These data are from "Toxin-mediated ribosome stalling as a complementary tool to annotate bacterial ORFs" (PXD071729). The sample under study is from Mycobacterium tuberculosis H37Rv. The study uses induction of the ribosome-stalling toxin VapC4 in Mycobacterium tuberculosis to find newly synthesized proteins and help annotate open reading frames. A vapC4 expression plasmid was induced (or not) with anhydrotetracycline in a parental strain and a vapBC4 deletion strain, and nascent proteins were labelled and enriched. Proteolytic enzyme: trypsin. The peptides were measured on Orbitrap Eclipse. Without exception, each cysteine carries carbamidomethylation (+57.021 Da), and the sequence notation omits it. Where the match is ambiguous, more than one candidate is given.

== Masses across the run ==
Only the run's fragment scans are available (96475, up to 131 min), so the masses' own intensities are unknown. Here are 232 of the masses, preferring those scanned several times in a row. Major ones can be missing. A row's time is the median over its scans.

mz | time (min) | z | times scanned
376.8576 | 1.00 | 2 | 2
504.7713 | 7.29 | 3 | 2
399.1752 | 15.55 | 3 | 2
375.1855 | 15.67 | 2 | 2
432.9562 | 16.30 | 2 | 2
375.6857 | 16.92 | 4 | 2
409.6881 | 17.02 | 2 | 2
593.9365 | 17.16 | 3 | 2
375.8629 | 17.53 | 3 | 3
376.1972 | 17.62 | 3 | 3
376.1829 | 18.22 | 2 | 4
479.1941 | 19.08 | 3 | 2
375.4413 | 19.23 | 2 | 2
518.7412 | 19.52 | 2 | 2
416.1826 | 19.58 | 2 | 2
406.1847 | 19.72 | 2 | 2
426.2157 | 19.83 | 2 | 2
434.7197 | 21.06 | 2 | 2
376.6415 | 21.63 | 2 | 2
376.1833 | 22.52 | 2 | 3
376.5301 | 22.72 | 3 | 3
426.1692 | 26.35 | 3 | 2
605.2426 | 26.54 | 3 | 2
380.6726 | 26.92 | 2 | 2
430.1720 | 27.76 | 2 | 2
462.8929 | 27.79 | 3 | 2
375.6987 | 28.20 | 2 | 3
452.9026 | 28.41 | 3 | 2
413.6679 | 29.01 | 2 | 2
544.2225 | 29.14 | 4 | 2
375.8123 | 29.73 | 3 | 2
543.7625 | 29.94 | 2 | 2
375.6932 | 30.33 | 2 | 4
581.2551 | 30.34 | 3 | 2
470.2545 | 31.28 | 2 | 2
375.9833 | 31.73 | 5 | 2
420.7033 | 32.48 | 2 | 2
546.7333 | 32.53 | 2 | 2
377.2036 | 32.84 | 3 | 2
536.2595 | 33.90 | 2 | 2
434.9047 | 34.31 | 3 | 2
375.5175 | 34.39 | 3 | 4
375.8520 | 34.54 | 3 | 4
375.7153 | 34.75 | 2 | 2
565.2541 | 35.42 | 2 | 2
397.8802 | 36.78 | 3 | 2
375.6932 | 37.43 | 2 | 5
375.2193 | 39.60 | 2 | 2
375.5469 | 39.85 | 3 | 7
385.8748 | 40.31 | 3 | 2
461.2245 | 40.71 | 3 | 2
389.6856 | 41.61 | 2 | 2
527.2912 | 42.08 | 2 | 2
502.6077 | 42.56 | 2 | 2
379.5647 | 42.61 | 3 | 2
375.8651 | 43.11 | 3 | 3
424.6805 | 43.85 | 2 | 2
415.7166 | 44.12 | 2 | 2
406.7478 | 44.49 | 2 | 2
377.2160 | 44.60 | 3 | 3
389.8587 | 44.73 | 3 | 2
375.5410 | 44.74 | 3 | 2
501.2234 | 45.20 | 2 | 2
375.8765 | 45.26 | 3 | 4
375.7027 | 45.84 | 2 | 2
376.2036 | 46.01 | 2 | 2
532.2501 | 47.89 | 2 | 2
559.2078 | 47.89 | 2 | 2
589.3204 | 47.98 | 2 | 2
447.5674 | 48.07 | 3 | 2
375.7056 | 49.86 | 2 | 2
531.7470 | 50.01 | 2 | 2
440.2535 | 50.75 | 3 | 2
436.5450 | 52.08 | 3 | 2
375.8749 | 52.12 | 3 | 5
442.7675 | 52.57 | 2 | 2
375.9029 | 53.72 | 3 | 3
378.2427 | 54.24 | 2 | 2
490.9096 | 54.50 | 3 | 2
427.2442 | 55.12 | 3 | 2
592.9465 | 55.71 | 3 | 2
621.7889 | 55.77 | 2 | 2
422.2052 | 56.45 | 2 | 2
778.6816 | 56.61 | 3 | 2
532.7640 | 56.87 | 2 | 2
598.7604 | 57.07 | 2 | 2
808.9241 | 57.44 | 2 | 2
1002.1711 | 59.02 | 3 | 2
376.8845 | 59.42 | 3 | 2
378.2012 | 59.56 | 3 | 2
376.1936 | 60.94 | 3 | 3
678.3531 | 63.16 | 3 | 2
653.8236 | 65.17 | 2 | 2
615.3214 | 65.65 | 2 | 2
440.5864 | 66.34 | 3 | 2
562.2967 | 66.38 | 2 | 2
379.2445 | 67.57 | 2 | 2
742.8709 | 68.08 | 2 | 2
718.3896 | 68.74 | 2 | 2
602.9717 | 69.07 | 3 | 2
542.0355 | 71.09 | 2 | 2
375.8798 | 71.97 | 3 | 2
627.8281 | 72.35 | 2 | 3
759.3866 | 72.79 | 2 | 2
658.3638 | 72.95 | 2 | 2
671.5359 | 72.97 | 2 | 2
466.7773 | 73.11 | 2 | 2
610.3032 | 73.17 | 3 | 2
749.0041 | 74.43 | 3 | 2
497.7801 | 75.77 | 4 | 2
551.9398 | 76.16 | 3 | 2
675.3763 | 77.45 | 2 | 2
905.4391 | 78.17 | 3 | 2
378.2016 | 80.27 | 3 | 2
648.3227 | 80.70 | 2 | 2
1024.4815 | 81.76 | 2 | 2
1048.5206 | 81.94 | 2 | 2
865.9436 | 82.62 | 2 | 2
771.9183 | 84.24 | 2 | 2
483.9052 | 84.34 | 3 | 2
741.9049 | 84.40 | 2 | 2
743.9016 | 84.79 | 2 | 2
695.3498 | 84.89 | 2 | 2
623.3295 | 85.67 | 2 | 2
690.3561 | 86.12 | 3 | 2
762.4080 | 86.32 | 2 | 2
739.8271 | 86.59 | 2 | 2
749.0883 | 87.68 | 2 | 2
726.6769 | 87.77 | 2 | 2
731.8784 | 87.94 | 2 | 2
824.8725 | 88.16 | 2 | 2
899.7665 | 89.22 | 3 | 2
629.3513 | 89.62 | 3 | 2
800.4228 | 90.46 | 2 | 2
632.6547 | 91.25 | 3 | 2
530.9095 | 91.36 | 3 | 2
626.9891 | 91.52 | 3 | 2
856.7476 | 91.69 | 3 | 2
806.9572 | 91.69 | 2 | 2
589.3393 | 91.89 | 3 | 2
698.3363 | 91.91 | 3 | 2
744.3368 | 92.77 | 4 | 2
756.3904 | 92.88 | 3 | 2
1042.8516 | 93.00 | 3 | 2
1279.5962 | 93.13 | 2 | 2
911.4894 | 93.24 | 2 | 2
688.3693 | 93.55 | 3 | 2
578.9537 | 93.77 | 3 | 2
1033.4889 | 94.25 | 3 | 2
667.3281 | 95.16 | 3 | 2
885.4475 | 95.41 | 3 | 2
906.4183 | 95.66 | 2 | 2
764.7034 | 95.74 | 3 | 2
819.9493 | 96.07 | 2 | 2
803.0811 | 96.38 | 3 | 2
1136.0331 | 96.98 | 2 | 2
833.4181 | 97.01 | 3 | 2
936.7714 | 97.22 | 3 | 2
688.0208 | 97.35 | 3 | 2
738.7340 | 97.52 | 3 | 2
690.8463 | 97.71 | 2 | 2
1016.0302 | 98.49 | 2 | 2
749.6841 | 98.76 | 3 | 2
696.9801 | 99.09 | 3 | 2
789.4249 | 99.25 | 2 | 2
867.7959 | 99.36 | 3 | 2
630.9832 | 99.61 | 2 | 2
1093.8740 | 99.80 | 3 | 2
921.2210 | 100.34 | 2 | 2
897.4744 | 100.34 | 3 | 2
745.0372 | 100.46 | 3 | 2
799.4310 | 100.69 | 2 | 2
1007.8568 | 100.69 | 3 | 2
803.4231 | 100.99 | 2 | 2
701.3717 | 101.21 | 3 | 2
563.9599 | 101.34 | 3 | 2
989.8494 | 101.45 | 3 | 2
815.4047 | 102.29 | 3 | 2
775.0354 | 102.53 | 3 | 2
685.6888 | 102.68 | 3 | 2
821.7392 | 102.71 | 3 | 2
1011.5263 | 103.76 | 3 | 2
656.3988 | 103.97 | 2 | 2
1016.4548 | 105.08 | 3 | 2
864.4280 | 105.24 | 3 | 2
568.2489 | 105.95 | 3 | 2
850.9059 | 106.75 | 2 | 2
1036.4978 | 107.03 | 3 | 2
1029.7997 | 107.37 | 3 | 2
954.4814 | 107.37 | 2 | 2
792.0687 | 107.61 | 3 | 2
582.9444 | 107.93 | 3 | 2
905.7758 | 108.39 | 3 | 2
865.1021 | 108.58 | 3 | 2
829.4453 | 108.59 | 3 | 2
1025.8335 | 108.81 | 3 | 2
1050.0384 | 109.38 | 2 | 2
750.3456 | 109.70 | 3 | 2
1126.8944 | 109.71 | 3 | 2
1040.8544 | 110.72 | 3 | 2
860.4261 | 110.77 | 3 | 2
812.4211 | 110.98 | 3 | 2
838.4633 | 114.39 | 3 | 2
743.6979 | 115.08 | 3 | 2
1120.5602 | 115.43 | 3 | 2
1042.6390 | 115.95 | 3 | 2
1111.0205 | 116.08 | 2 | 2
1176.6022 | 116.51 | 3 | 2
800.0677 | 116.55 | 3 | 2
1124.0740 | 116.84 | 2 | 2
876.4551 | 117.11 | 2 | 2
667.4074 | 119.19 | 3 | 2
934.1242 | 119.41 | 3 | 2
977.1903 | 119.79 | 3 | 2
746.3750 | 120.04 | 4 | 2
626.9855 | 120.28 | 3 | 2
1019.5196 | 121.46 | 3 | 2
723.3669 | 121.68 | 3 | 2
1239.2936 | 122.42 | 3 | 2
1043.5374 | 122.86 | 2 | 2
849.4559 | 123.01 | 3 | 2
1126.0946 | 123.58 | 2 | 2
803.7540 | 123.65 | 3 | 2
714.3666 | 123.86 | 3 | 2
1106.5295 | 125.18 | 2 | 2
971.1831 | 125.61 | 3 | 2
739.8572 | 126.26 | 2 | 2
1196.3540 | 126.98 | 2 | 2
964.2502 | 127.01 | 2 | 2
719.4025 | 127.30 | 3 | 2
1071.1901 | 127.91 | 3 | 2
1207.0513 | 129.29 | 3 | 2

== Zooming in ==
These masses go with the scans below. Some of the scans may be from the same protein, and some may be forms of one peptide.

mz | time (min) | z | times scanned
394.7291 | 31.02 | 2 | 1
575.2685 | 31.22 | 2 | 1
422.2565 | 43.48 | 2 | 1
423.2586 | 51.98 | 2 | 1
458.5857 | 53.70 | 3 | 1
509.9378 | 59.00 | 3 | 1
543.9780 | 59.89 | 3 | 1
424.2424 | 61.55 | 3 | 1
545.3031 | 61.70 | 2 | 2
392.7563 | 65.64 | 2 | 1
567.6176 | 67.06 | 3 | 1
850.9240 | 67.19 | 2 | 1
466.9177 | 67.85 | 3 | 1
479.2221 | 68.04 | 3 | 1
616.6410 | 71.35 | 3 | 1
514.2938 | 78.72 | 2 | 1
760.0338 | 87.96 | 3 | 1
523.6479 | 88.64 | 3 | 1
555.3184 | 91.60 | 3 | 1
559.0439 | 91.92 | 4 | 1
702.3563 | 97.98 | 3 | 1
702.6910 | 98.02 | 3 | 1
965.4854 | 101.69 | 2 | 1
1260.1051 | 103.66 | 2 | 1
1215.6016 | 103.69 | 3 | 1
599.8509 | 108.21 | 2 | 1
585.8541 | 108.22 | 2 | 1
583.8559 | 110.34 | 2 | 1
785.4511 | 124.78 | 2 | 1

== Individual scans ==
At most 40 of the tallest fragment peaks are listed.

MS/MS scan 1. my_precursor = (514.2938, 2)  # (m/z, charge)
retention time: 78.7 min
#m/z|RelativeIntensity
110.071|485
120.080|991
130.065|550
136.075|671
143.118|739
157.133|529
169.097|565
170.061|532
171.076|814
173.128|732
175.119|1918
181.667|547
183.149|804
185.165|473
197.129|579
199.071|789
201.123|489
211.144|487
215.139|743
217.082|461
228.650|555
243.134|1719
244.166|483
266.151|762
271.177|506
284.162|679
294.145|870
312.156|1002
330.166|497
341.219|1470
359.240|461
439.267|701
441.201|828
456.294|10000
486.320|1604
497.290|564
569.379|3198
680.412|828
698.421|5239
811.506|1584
Matched peaks: y4 = 456.294 | y6 = 698.421 | y5 = 569.379 | y1 = 175.119 | int IE = 243.134 | y7 = 811.506 | b3-H2O = 312.156 | y6-H2O = 680.412 | b4-H2O = 441.201 | int IP-CO = 183.149 | b2-H2O = 199.071 | int IE-CO = 215.139 | int SI-CO = 173.128 | y4-NH3 = 439.267 | int PA = 169.097 | y4²⁺ = 228.650 | y2-NH3 = 271.177 | b3 = 330.166 | int SI = 201.123 | int IP = 211.144 | b2 = 217.082 | y3 = 359.240
Suggested sequence: ESIEIPAIR
Match probability: 99%
Other possibilities: none in contention
From: UvrABC system protein A (uvrA, P9WQK7)

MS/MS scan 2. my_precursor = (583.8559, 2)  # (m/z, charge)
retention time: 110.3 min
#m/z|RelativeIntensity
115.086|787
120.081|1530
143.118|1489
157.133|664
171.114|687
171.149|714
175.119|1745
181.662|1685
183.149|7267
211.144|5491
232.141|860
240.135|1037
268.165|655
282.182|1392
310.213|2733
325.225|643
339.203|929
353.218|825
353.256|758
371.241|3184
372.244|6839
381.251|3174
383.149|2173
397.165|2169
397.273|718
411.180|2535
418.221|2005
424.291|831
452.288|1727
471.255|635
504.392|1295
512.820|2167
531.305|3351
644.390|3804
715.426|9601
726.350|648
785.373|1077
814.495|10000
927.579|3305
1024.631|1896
Matched peaks: y7 = 814.495 | y6 = 715.426 | int PL-CO = 183.149 | int PL = 211.144 | y5 = 644.390 | y4 = 531.305 | y8 = 927.579 | int APLV = 381.251 | int PLV = 310.213 | y9²⁺ = 512.820 | y3 = 418.221 | y9 = 1024.631 | y1 = 175.119 | b5 = 452.288 | int VA-CO = 143.118 | int APL = 282.182 | b3 = 240.135 | y2 = 232.141 | a5 = 424.291 | b4 = 353.218 | a2 = 115.086 | int VA = 171.114 | a4 = 325.225
Suggested sequence: AAPLVAILWGR
Match probability: 99%
Other possibilities: none in contention
From: Uracil-DNA glycosylase (ung, P9WFQ9)

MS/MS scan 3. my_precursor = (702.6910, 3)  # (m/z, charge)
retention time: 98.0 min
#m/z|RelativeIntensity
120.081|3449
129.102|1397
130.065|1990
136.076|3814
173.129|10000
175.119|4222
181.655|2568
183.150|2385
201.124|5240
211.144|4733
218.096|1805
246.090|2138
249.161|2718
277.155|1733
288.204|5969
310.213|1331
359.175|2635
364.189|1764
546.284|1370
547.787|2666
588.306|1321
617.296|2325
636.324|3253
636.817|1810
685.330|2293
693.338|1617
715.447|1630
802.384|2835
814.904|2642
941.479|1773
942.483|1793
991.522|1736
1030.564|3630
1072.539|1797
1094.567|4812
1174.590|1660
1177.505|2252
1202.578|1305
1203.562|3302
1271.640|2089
Matched peaks: a2 = 173.129 | y2 = 288.204 | b2 = 201.124 | y1 = 175.119 | immonium Y = 136.076 | immonium F = 120.081 | y11²⁺ = 636.324 | y6 = 802.384 | int YI-CO = 249.161 | y14²⁺ = 814.904 | y11 = 1271.640 | b3 = 364.189 | int YI = 277.155 | y10 = 1174.590
Suggested sequence: TVYILDEPTTGLHFDDIR as its M+1 isotope
Match probability: 90%
Other possibilities: none in contention
From: UvrABC system protein A (uvrA, P9WQK7)

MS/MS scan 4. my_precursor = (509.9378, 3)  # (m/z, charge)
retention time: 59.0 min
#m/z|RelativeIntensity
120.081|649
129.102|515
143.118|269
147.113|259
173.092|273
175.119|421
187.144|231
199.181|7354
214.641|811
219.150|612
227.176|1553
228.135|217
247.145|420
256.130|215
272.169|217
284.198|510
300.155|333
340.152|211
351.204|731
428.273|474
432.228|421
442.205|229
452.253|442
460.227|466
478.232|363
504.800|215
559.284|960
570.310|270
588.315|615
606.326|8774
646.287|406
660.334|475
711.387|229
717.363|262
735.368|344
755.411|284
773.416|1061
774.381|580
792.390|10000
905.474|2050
Matched peaks: y3²⁺ = 214.641 | y3 = 428.273 | y1 = 175.119 | y6 = 711.387 | y9²⁺ = 504.800
Suggested sequence: SGSGTELALPADPRR as its M+1 isotope
Match probability: 35%
Other possibilities: none in contention
From: D-alanine--D-alanine ligase (ddl, P9WP31), if the peptide is right

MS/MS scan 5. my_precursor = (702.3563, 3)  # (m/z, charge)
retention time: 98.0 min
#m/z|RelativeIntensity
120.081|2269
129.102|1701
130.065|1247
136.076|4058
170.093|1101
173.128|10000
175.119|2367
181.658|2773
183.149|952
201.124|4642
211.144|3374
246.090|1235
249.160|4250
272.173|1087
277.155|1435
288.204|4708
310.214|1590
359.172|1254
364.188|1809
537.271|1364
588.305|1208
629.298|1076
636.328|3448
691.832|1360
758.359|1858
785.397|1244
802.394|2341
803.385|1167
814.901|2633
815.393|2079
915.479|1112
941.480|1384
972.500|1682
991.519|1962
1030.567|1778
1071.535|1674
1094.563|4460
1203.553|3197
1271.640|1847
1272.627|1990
Matched peaks: a2 = 173.128 | y2 = 288.204 | b2 = 201.124 | int YI-CO = 249.160 | immonium Y = 136.076 | y11²⁺ = 636.328 | y14²⁺ = 814.901 | y1 = 175.119 | y6 = 802.394 | immonium F = 120.081 | y13²⁺ = 758.359 | y11 = 1271.640 | b3 = 364.188 | y8 = 972.500 | int YI = 277.155 | y9²⁺ = 537.271 | b14-H2O²⁺ = 785.397 | y7 = 915.479
Suggested sequence: TVYILDEPTTGLHFDDIR
Match probability: 99%
Other possibilities: none in contention
From: UvrABC system protein A (uvrA, P9WQK7)

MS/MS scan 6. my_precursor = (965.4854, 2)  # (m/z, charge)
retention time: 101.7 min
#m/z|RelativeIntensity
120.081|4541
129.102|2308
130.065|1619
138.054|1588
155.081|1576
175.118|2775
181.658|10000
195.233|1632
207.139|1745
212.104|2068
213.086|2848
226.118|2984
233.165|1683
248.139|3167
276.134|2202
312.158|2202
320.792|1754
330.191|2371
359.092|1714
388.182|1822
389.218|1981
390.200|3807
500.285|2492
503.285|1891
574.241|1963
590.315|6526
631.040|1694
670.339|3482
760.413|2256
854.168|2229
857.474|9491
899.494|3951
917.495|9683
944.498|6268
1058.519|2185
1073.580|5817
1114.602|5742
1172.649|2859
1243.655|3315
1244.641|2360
Matched peaks: y8 = 857.474 | y5 = 590.315 | y9 = 944.498 | y11 = 1114.602 | immonium F = 120.081 | y3 = 390.200 | y12 = 1243.655 | b2 = 213.086 | y1-H2O = 129.102 | y7 = 760.413 | b3 = 312.158 | b5 = 574.241 | y4 = 503.285
Suggested sequence: PDVDFIEGLSPAVSIDQK
Match probability: 90%
Other possibilities: none in contention
From: UvrABC system protein A (uvrA, P9WQK7)

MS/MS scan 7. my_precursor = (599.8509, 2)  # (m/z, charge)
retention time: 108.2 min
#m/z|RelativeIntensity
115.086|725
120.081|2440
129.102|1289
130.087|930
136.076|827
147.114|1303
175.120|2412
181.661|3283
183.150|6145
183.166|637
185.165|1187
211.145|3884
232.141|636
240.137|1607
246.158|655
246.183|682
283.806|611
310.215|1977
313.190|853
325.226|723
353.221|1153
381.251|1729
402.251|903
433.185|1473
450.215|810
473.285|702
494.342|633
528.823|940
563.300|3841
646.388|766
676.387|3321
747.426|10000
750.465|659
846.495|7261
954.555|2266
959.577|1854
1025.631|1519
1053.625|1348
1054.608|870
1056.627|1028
Compared with scan 2, the neutral mass is about 31.99 Da heavier. Recurring here: that scan's b3, b4, y1 and y2. Shifted by that mass: that scan's y3 to 450.215, y4 to 563.300, y5 to 676.387, y6 to 747.426, y7 to 846.495.
Matched peaks: y6 = 747.426 | y7 = 846.495 | int PL-CO = 183.150 | int PL = 211.145 | y4 = 563.300 | y5 = 676.387 | y1 = 175.120 | int PLV = 310.215 | y8 = 959.577 | int APLV = 381.251 | b3 = 240.137 | y3-NH3 = 433.185 | b4 = 353.221 | y9 = 1056.627 | y9²⁺ = 528.823 | y3 = 450.215 | a2 = 115.086 | a4 = 325.226 | y2 = 232.141 | int PLVAI = 494.342
Suggested sequence: AAPLVAILW(+31.99)GR
Match probability: 90%
Other possibilities: none in contention
From: Uracil-DNA glycosylase (ung, P9WFQ9)

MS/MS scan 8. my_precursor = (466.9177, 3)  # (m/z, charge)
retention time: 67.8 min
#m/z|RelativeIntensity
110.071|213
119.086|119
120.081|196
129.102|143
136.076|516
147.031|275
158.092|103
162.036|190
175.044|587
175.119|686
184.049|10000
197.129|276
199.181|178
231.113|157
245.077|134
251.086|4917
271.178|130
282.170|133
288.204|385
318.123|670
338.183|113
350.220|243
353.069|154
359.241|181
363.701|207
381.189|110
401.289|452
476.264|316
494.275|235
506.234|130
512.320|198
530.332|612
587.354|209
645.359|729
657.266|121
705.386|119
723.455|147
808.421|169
Matched peaks: y5 = 645.359 | y1 = 175.119 | y4 = 530.332 | immonium Y = 136.076 | y3 = 401.289 | y2 = 288.204 | b5-H2O = 476.264 | b3 = 350.220 | b5 = 494.275 | immonium H = 110.071 | y4-H2O = 512.320 | y6 = 808.421 | y2-NH3 = 271.178 | int VHSG = 381.189 | y1-NH3 = 158.092
Suggested sequence: IVHSGPYDELLR
Match probability: 99%
Other possibilities: none in contention
From: UvrABC system protein A (uvrA, P9WQK7)

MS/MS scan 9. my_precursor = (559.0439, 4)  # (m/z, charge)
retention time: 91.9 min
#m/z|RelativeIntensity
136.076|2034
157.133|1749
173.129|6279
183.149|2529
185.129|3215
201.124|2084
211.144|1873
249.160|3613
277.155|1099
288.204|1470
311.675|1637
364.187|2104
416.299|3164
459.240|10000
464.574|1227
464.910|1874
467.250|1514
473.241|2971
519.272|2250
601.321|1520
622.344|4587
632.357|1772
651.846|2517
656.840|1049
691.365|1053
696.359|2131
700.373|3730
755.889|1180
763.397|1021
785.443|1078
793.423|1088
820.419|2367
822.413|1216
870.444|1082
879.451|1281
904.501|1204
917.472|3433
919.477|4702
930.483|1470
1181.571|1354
Against scan 5, this peptide measures about 128.10 Da heavier. Shared peaks include scan 5's b2 and b3. Shifted by that mass, divided by the ion's charge: that scan's y2 to 416.299 (y3 here), y6 to 930.483 (y7 here), y9²⁺ to 601.321 (y10²⁺ here), y11²⁺ to 700.373 (y12²⁺ here), y13²⁺ to 822.413 (y14²⁺ here).
Matched peaks: a2 = 173.129 | y12²⁺ = 700.373 | y3 = 416.299 | y11²⁺ = 651.846 | b18³⁺ = 696.359 | b3 = 364.187 | b2 = 201.124 | immonium Y = 136.076 | y10²⁺ = 601.321 | y12³⁺ = 467.250 | y7 = 930.483 | y14²⁺ = 822.413 | y13-H2O²⁺ = 755.889 | y6 = 793.423 | y15-NH3²⁺ = 870.444 | y12-H2O²⁺ = 691.365
Suggested sequence: TVYILDEPTTGLHFDDIRK
Match probability: 99%
Other possibilities: none in contention
From: UvrABC system protein A (uvrA, P9WQK7)
Likely interfering peptide: SLPGMLMAAAR [z=2] - y5 = 519.272 | y6 = 632.357 | y7 = 763.397 | y8 = 820.419 | y9 = 917.472

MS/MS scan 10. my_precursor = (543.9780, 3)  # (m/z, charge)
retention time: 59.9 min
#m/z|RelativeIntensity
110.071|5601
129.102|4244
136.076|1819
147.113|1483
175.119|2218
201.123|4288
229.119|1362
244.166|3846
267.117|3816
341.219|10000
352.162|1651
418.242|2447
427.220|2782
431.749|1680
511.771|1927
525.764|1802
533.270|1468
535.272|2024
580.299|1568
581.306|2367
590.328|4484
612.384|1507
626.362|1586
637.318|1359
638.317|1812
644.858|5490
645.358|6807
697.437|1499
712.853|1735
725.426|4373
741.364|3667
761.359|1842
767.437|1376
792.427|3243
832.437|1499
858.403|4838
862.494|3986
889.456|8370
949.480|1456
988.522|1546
Matched peaks: y3 = 341.219 | b12²⁺ isotope = 645.358 | immonium H = 110.071 | b12²⁺ = 644.858 | b7 = 725.426 | y1-H2O = 129.102 | b8 = 862.494 | y2 = 244.166 | int PLTD = 427.220 | b8²⁺ = 431.749 | b6 = 626.362 | a7 = 697.437 | y1 = 147.113 | y7 = 767.437
Suggested sequence: VRVDGVVHPLTDPPK as its M+1 isotope
Match probability: 90%
Other possibilities: none in contention
From: UvrABC system protein A (uvrA, P9WQK7)

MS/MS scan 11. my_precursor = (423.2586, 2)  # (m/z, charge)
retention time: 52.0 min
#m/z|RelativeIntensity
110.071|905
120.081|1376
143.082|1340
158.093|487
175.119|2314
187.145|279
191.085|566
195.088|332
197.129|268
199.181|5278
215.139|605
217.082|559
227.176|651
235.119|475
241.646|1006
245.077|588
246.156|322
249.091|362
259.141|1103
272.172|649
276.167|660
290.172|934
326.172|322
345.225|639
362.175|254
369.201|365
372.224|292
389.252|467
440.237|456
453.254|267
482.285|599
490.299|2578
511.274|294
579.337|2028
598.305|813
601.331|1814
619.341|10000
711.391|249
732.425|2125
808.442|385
Matched peaks: y5 = 619.341 | a2 = 199.181 | y4 = 490.299 | y1 = 175.119 | y6 = 732.425 | y5-H2O = 601.331 | y2-NH3 = 259.141 | y2 = 276.167 | b2 = 227.176 | int TL = 215.139 | y1-NH3 = 158.093 | y3 = 389.252 | y3-NH3 = 372.224 | int TL-CO = 187.145 | int TL-H2O = 197.129
Suggested sequence: LIETLTR
Match probability: 99%
Other possibilities: none in contention
From: UvrABC system protein A (uvrA, P9WQK7)
Likely interfering peptide: TM(+15.99)IPPLSAAGHR [z=3] - b2 = 249.091 | b3 = 362.175 | y3 = 369.201 | y4 = 440.237 | y5 = 511.274 | y6 = 598.305 | y7 = 711.391 | y8 = 808.442

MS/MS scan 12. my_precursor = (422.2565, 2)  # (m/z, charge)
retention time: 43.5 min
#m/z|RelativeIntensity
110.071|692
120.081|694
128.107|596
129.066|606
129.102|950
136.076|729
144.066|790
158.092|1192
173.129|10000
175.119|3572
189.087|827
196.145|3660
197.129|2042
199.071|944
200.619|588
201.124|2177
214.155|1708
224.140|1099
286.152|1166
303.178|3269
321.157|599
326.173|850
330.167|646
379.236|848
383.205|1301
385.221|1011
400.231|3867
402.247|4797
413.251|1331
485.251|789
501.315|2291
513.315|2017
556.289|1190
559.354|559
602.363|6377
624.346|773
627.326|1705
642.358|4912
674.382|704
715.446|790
Matched peaks: y6 = 602.363 | y4 = 402.247 | y1 = 175.119 | y3 = 303.178 | y5 = 501.315 | a2 = 214.155 | prec-H2O²⁺ = 413.251 | y1-NH3 = 158.092 | y3-NH3 = 286.152 | b2-H2O = 224.140 | y4-NH3 = 385.221 | b3-NH3 = 326.173 | y7 = 715.446
Suggested sequence: QLTVVGAR
Match probability: 99%
Other possibilities: none in contention
From: UvrABC system protein A (uvrA, P9WQK7)

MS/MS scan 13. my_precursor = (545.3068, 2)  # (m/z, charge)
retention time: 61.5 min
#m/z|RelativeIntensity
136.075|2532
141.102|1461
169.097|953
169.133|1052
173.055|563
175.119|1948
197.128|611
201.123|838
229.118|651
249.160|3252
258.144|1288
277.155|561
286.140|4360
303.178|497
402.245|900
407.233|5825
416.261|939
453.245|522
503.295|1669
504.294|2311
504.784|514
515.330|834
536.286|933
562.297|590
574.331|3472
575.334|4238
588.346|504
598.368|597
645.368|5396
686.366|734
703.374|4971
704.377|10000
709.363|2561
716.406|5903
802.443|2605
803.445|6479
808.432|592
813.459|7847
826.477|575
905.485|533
Matched peaks: y8 = 813.459 | y7 = 716.406 | y8²⁺ = 407.233 | y6 = 645.368 | a2 = 249.160 | immonium Y = 136.075 | y1 = 175.119 | b2 = 277.155 | y5 = 588.346
Suggested sequence: YLPAGSNVLR
Match probability: 99%
Other possibilities: none in contention
From: Uracil-DNA glycosylase (ung, P9WFQ9)

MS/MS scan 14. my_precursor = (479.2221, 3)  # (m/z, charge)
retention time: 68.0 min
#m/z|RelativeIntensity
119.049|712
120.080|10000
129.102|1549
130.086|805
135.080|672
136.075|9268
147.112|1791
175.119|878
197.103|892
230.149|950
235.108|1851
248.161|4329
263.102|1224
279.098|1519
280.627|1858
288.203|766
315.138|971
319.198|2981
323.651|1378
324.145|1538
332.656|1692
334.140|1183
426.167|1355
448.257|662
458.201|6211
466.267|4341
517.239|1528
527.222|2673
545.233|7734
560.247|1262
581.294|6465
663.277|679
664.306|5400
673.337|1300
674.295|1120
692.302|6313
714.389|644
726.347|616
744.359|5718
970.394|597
Matched peaks: immonium F = 120.080 | immonium Y = 136.075 | b5 = 545.233 | y5 = 581.294 | b6 = 692.302 | b4 = 458.201 | y6 = 744.359 | a6 = 664.306 | y4 = 466.267 | y2 = 248.161 | y3 = 319.198 | b5-H2O = 527.222 | int SF = 235.108 | y1 = 147.112 | y1-H2O = 129.102 | a5 = 517.239 | int YD = 279.098 | int FYD = 426.167 | int DF = 263.102 | int DFA = 334.140 | b6-H2O = 674.295 | y2-H2O = 230.149 | b2-NH3 = 197.103 | y1-NH3 = 130.086 | y4-H2O = 448.257 | y6-H2O = 726.347 | b8 = 970.394
Suggested sequence: GREDSFYDFATK
Match probability: 99%
Other possibilities: none in contention
From: D-alanine--D-alanine ligase (ddl, P9WP31)

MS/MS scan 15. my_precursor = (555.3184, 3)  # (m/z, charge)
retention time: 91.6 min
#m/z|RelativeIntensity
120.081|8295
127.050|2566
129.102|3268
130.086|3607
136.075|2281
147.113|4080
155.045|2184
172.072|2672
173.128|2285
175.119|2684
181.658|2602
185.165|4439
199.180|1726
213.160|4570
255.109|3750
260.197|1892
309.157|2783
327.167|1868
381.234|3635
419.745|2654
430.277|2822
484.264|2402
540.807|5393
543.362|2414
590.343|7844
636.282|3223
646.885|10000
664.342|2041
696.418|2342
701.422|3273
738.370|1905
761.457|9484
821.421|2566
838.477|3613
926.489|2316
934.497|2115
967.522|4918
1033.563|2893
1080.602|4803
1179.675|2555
Matched peaks: y11²⁺ = 646.885 | y10²⁺ = 590.343 | y9²⁺ = 540.807 | y8 = 967.522 | y9 = 1080.602 | int VI = 213.160 | int VI-CO = 185.165 | y1 = 147.113 | b3-H2O = 255.109 | y7 = 838.477 | y1-NH3 = 130.086 | y6 = 701.422 | y1-H2O = 129.102 | b2 = 172.072 | y7²⁺ = 419.745 | y10 = 1179.675 | y8²⁺ = 484.264 | y12²⁺ = 696.418 | b2-NH3 = 155.045 | y2 = 260.197
Suggested sequence: GNTVIVIEHNLDVIK
Match probability: 99%
Other possibilities: none in contention
From: UvrABC system protein A (uvrA, P9WQK7)

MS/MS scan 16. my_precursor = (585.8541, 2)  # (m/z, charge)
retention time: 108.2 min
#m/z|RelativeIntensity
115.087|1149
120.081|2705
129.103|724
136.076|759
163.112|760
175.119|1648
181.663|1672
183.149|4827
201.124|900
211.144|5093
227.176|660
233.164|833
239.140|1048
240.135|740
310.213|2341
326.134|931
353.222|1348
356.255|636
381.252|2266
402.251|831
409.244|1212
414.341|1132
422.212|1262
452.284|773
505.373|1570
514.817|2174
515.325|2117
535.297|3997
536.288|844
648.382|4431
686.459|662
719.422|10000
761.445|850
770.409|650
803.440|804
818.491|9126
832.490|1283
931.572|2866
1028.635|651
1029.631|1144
Relative to scan 2, this peptide measures about 4.00 Da heavier. Recurring here: scan 2's b3, b4, b5 and y1. Moved by the same mass: scan 2's y3 to 422.212, y4 to 535.297, y5 to 648.382, y6 to 719.422, y7 to 818.491.
Matched peaks: y6 = 719.422 | y7 = 818.491 | int PL = 211.144 | int PL-CO = 183.149 | y5 = 648.382 | y4 = 535.297 | y8 = 931.572 | int PLV = 310.213 | int APLV = 381.252 | y9²⁺ = 514.817 | y1 = 175.119 | b4 = 353.222 | y3 = 422.212 | a2 = 115.087 | b5 = 452.284 | b3 = 240.135 | int IL = 227.176 | y9 = 1028.635
Suggested sequence: AAPLVAILW(+3.99)GR
Match probability: 90%
Other possibilities: none in contention
From: Uracil-DNA glycosylase (ung, P9WFQ9)

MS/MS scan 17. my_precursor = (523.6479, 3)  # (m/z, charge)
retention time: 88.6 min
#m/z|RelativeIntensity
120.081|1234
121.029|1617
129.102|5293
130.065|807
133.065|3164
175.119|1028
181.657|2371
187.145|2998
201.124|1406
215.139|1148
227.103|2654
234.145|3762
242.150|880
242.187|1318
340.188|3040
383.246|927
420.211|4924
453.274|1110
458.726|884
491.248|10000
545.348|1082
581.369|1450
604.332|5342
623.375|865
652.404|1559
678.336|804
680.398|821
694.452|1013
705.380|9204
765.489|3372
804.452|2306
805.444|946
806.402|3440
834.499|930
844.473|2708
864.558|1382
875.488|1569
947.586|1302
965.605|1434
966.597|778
Matched peaks: y5 = 491.248 | y7 = 705.380 | y6 = 604.332 | y1-H2O = 129.102 | y4 = 420.211 | y2 = 234.145 | b7 = 765.489 | int PEI = 340.188 | int TL-CO = 187.145 | int PE = 227.103 | y8 = 804.452 | y9 = 875.488 | b5 = 581.369 | b9 = 965.605 | int VT = 201.124 | b8 = 864.558 | b2 = 242.187 | int TL = 215.139 | int PEIL = 453.274 | b6 = 694.452 | b7²⁺ = 383.246 | int LAG = 242.150 | int PEILAV = 623.375
Suggested sequence: LKPEILAVTLAGESK
Match probability: 99%
Other possibilities: none in contention
From: UvrABC system protein A (uvrA, P9WQK7)

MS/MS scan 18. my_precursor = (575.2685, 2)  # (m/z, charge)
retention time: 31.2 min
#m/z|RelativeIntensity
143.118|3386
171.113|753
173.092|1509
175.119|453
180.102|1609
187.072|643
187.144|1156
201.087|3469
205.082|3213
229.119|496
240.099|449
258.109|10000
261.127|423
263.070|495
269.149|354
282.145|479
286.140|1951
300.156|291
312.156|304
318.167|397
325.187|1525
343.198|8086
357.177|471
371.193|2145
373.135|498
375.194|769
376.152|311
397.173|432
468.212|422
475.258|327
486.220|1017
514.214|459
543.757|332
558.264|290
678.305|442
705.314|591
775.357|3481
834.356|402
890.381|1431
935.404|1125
Matched peaks: none
Suggested sequence: none found

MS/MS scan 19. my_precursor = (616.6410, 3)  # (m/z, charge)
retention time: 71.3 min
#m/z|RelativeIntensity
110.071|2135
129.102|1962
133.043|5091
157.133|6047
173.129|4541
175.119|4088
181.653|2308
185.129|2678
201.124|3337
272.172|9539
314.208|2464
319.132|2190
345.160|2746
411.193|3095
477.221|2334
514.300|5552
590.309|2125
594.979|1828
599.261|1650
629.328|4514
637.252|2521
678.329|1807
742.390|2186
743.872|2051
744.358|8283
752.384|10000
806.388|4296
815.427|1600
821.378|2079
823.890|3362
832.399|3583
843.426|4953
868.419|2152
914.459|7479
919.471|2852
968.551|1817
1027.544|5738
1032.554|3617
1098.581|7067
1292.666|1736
Matched peaks: y14²⁺ = 752.384 | y2 = 272.172 | y6 = 744.358 | y8 = 914.459 | y10 = 1098.581 | a2 = 157.133 | y9 = 1027.544 | y4 = 514.300 | immonium C(cam) = 133.043 | y7 = 843.426 | y5 = 629.328 | y1 = 175.119 | y15²⁺ = 832.399 | y15-NH3²⁺ = 823.890 | b8²⁺ = 411.193 | b3 = 345.160 | b2 = 185.129 | int PNGHA = 477.221 | immonium H = 110.071 | int PNGHAL = 590.309 | b8 = 821.378 | y14-NH3²⁺ = 743.872 | y12 = 1292.666
Suggested sequence: LACPNGHALAVDDLEPR
Match probability: 99%
Other possibilities: none in contention
From: UvrABC system protein A (uvrA, P9WQK7)

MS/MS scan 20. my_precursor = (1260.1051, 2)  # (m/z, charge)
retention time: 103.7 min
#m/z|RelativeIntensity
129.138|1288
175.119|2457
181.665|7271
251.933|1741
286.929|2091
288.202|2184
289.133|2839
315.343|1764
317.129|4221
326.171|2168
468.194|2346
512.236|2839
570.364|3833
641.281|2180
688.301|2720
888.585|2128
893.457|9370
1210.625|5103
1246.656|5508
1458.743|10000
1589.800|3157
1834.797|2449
Matched peaks: y14 = 1458.743 | y12 = 1246.656 | int CGV = 317.129 | y15 = 1589.800 | b6 = 688.301 | y1 = 175.119 | y2 = 288.202
Suggested sequence: ELECGVLEMPDGTLEASTLGEIR
Match probability: 90%
Other possibilities: none in contention
From: D-alanine--D-alanine ligase (ddl, P9WP31)

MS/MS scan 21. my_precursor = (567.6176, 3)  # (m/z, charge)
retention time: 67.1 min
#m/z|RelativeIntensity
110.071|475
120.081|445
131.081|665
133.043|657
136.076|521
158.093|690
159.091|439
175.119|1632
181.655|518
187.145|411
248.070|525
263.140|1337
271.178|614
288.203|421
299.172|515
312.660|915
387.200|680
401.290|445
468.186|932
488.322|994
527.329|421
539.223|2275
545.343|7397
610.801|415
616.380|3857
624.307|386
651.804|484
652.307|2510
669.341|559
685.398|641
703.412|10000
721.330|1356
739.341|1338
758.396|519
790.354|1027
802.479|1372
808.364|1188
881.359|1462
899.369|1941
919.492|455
Matched peaks: y7 = 703.412 | y5 = 545.343 | y6 = 616.380 | b6 = 652.307 | b5 = 539.223 | b8 = 899.369 | y1 = 175.119 | b8-H2O = 881.359 | y8 = 802.479 | b7-H2O = 721.330 | b7 = 739.341 | y4 = 488.322 | b4 = 468.186 | y1-NH3 = 158.093 | immonium C(cam) = 133.043 | y7-H2O = 685.398 | y2-NH3 = 271.178 | int SC = 248.070 | immonium H = 110.071 | y3 = 401.290 | y5-H2O = 527.329 | y2 = 288.203
Suggested sequence: SNEHAISCVSAGSILR
Match probability: 99%
Other possibilities: none in contention
From: D-alanine--D-alanine ligase (ddl, P9WP31)

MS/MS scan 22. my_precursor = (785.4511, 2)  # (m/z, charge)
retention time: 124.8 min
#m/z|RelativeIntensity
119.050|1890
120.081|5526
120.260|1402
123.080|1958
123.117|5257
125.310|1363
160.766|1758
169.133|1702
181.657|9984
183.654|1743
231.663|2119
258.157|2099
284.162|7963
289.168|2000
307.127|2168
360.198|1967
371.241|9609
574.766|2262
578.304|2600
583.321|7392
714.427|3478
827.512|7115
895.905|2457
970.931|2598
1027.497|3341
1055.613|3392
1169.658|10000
Matched peaks: y11 = 1169.658 | b3-H2O = 284.162 | y8 = 827.512 | y7 = 714.427 | y10 = 1055.613 | y3 = 360.198
Suggested sequence: STLVNDILAAVLANR
Match probability: 90%
Other possibilities: none in contention
From: UvrABC system protein A (uvrA, P9WQK7)

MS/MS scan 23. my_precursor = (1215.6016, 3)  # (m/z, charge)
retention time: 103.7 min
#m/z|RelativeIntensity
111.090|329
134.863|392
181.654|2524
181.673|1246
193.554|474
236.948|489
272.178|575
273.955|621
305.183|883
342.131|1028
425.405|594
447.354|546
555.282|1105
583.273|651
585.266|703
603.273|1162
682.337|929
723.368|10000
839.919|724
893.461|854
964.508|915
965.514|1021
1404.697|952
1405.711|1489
Matched peaks: y7 = 723.368 | y14 isotope = 1405.711 | b5 = 603.273 | y5 = 555.282 | int PED = 342.131 | y10 isotope = 965.514 | y14 = 1404.697 | y10 = 964.508 | y3 = 305.183 | y9 = 893.461 | b5-H2O = 585.266 | int PEDVAA = 583.273
Suggested sequence: TSDWIIDLGPEGGAGGGTVVAQGTPEDVAAVPASYTGK as its M+1 isotope
Match probability: 60%
Other possibilities: none in contention
From: UvrABC system protein A (uvrA, P9WQK7), if the peptide is right

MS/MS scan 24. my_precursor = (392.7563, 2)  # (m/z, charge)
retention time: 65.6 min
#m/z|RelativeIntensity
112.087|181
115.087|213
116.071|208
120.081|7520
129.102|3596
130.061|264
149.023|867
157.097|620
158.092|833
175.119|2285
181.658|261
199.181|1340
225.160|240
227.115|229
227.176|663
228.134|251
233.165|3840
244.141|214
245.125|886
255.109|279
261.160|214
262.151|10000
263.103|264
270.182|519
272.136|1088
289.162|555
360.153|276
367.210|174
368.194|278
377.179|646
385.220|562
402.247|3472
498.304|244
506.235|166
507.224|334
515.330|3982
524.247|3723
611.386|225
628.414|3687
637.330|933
Matched peaks: y4 = 515.330 | y5 = 628.414 | a2 = 129.102 | y3 = 402.247 | y1 = 175.119 | y2-NH3 = 272.136 | y1-NH3 = 158.092 | b2 = 157.097 | y3-NH3 = 385.220 | y2 = 289.162 | b3 = 270.182 | y4-NH3 = 498.304 | y5-NH3 = 611.386 | immonium R-NH3 = 112.087
Suggested sequence: GVLLLNR
Match probability: 99%
Other possibilities: none in contention
From: Uracil-DNA glycosylase (ung, P9WFQ9)

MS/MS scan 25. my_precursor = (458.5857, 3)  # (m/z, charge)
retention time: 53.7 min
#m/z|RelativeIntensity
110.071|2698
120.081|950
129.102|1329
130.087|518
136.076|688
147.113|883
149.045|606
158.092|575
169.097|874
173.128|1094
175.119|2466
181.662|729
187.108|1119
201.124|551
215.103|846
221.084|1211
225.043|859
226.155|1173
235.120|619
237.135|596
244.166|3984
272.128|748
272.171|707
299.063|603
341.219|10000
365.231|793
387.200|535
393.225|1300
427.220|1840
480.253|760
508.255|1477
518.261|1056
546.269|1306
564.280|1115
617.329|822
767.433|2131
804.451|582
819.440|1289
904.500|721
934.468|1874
Matched peaks: y3 = 341.219 | y2 = 244.166 | immonium H = 110.071 | y7 = 767.433 | int PLTD = 427.220 | y1-H2O = 129.102 | int GVVH = 393.225 | y2-H2O = 226.155 | a2 = 187.108 | y1 = 147.113 | b2 = 215.103 | b3 = 272.128 | y8 = 904.500 | int HP = 235.120 | int VH = 237.135 | y1-NH3 = 130.087
Suggested sequence: VDGVVHPLTDPPK
Match probability: 95%
Other possibilities: none in contention
From: UvrABC system protein A (uvrA, P9WQK7)

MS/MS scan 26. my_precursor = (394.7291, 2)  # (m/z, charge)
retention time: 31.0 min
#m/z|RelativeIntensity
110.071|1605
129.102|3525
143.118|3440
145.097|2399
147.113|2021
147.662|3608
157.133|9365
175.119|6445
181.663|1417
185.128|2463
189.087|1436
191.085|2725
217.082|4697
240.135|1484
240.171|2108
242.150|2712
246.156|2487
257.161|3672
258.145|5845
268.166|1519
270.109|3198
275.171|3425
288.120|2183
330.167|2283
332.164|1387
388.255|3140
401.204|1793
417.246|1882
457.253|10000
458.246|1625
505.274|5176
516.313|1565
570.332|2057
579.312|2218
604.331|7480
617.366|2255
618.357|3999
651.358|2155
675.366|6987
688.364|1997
Matched peaks: a2 = 157.133 | y5 = 604.331 | y6 = 675.366 | y2-NH3 = 258.145 | y2-H2O = 257.161 | y1-H2O = 129.102 | y2 = 275.171 | int ASE-H2O = 270.109 | y3 = 388.255 | b2 = 185.128 | int SEL = 330.167 | int ASE = 288.120 | y1 = 147.113 | b4 = 401.204
Suggested sequence: LASELQK
Match probability: 99%
Other possibilities: none in contention
From: UvrABC system protein A (uvrA, P9WQK7)

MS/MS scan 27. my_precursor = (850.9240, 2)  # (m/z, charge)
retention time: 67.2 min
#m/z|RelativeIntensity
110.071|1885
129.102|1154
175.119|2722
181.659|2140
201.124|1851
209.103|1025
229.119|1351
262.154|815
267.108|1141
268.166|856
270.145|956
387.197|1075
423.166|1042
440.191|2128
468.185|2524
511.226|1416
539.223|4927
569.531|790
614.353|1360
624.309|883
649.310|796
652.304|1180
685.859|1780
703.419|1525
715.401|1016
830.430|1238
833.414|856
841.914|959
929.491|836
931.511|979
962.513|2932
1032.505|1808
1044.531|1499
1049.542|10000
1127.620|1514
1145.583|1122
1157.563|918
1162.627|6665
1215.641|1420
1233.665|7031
The same neutral mass as scan 21, in a different charge state and at about the same time. Recurring here: that scan's b4, b5, b6, y1 and y7.
Matched peaks: y10 = 1049.542 | y12 = 1233.665 | y11 = 1162.627 | b5 = 539.223 | y9 = 962.513 | y1 = 175.119 | b4 = 468.185 | a4 = 440.191 | immonium H = 110.071 | int IS = 201.124 | y10-NH3 = 1032.505 | y13²⁺ = 685.859 | y7 = 703.419 | y12-H2O = 1215.641 | a5 = 511.226 | b6 = 652.304 | int EH = 267.108 | int HA = 209.103 | prec-H2O²⁺ = 841.914 | a6 = 624.309
Suggested sequence: SNEHAISCVSAGSILR
Match probability: 90%
Other possibilities: none in contention
From: D-alanine--D-alanine ligase (ddl, P9WP31)

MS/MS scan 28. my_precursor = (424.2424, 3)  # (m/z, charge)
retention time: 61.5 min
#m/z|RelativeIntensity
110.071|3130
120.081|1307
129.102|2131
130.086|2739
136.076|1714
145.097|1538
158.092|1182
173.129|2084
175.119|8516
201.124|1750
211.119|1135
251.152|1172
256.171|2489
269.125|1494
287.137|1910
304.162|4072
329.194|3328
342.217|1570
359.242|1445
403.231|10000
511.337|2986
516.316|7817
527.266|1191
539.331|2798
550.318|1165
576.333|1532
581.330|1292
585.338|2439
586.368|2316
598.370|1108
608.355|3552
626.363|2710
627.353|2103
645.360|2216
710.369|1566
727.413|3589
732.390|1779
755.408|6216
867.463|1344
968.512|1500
Matched peaks: y3 = 403.231 | y1 = 175.119 | y4 = 516.316 | b7 = 755.408 | y2 = 304.162 | a7 = 727.413 | b6-H2O = 608.355 | b3 = 329.194 | a5 = 511.337 | b5 = 539.331 | b6 = 626.363 | y10²⁺ = 585.338 | y5 = 645.360 | y5-H2O = 627.353 | int LS-CO = 173.129 | y2-NH3 = 287.137 | y6 = 732.390 | int LS = 201.124 | a2 = 145.097 | y10-H2O²⁺ = 576.333 | y1-NH3 = 158.092 | a6 = 598.370
Suggested sequence: TARPLSELVER
Match probability: 99%
Other possibilities: none in contention
From: Uracil-DNA glycosylase (ung, P9WFQ9)

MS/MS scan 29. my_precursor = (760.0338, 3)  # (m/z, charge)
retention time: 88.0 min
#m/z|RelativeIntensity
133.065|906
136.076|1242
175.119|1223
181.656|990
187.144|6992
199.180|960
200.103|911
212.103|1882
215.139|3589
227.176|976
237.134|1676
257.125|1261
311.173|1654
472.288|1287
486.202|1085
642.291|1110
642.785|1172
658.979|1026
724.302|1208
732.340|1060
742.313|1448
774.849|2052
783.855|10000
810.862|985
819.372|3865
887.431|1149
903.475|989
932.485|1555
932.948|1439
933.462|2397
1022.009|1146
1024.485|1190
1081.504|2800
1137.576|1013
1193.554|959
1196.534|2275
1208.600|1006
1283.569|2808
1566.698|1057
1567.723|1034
Matched peaks: y13²⁺ = 783.855 | a2 = 187.144 | y14²⁺ = 819.372 | b2 = 215.139 | y11 = 1283.569 | y9 = 1081.504 | y10 = 1196.534 | y13-H2O²⁺ = 774.849 | int AQG = 257.125 | immonium Y = 136.076 | y1 = 175.119 | y8 = 1024.485 | y7 = 887.431 | y11²⁺ = 642.291 | int PWSN(+0.98) = 486.202 | y13 = 1566.698 | y14-NH3²⁺ = 810.862 | int AQ = 200.103
Suggested sequence: TLAQGAVAPWSN(+0.98)GHTAEYFTR
Match probability: 99%
Other possibilities: none in contention
From: UvrABC system protein A (uvrA, P9WQK7)

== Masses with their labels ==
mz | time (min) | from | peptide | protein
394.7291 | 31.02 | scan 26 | LASELQK | uvrA
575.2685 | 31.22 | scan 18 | unassigned | -
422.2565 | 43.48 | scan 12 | QLTVVGAR | uvrA
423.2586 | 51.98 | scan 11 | LIETLTR | uvrA
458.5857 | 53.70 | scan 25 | VDGVVHPLTDPPK | uvrA
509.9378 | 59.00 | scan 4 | SGSGTELALPADPRR as its M+1 isotope (only a guess) | ddl, if the peptide is right
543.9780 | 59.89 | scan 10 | VRVDGVVHPLTDPPK as its M+1 isotope | uvrA
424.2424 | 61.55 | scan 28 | TARPLSELVER | ung
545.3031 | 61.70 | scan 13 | YLPAGSNVLR | ung
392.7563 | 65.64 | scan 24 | GVLLLNR | ung
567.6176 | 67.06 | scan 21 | SNEHAISCVSAGSILR | ddl
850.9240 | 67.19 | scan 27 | SNEHAISCVSAGSILR | ddl
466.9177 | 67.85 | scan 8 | IVHSGPYDELLR | uvrA
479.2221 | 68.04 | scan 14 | GREDSFYDFATK | ddl
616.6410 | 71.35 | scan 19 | LACPNGHALAVDDLEPR | uvrA
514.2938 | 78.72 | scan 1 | ESIEIPAIR | uvrA
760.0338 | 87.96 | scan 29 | TLAQGAVAPWSN(+0.98)GHTAEYFTR | uvrA
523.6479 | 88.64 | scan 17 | LKPEILAVTLAGESK | uvrA
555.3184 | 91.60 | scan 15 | GNTVIVIEHNLDVIK | uvrA
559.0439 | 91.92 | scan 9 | TVYILDEPTTGLHFDDIRK | uvrA
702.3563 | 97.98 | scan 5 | TVYILDEPTTGLHFDDIR | uvrA
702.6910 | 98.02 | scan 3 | TVYILDEPTTGLHFDDIR as its M+1 isotope | uvrA
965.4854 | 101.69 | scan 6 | PDVDFIEGLSPAVSIDQK | uvrA
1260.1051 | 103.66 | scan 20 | ELECGVLEMPDGTLEASTLGEIR | ddl
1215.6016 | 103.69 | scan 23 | TSDWIIDLGPEGGAGGGTVVAQGTPEDVAAVPASYTGK as its M+1 isotope (uncertain) | uvrA, if the peptide is right
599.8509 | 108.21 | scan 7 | AAPLVAILW(+31.99)GR | ung
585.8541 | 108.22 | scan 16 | AAPLVAILW(+3.99)GR | ung
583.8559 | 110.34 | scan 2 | AAPLVAILWGR | ung
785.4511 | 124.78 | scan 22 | STLVNDILAAVLANR | uvrA

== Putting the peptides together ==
- Scans 1, 3, 5, 6, 8, 9, 10, 11, 12, 15, 17, 19, 22, 25, 26 and 29: 15 peptides of UvrABC system protein A (uvrA, P9WQK7). These scans cover residues 72-89, 178-192, 255-271, 306-326, 420-434, 541-547, 585-596, 610-618, 626-633, 661-675, 853-859, 865-883 and 895-909 of its 972 residues. Scan 23 may belong here too.
- Scans 2, 7, 13, 16, 24 and 28: 4 peptides of Uracil-DNA glycosylase (ung, P9WFQ9). These scans cover residues 2-12, 42-51, 122-128 and 160-170 of its 227 residues.
- Scans 14, 20, 21 and 27: 3 peptides of D-alanine--D-alanine ligase (ddl, P9WP31). These scans cover residues 21-36, 237-259 and 265-276 of its 373 residues. Scan 4 may belong here too.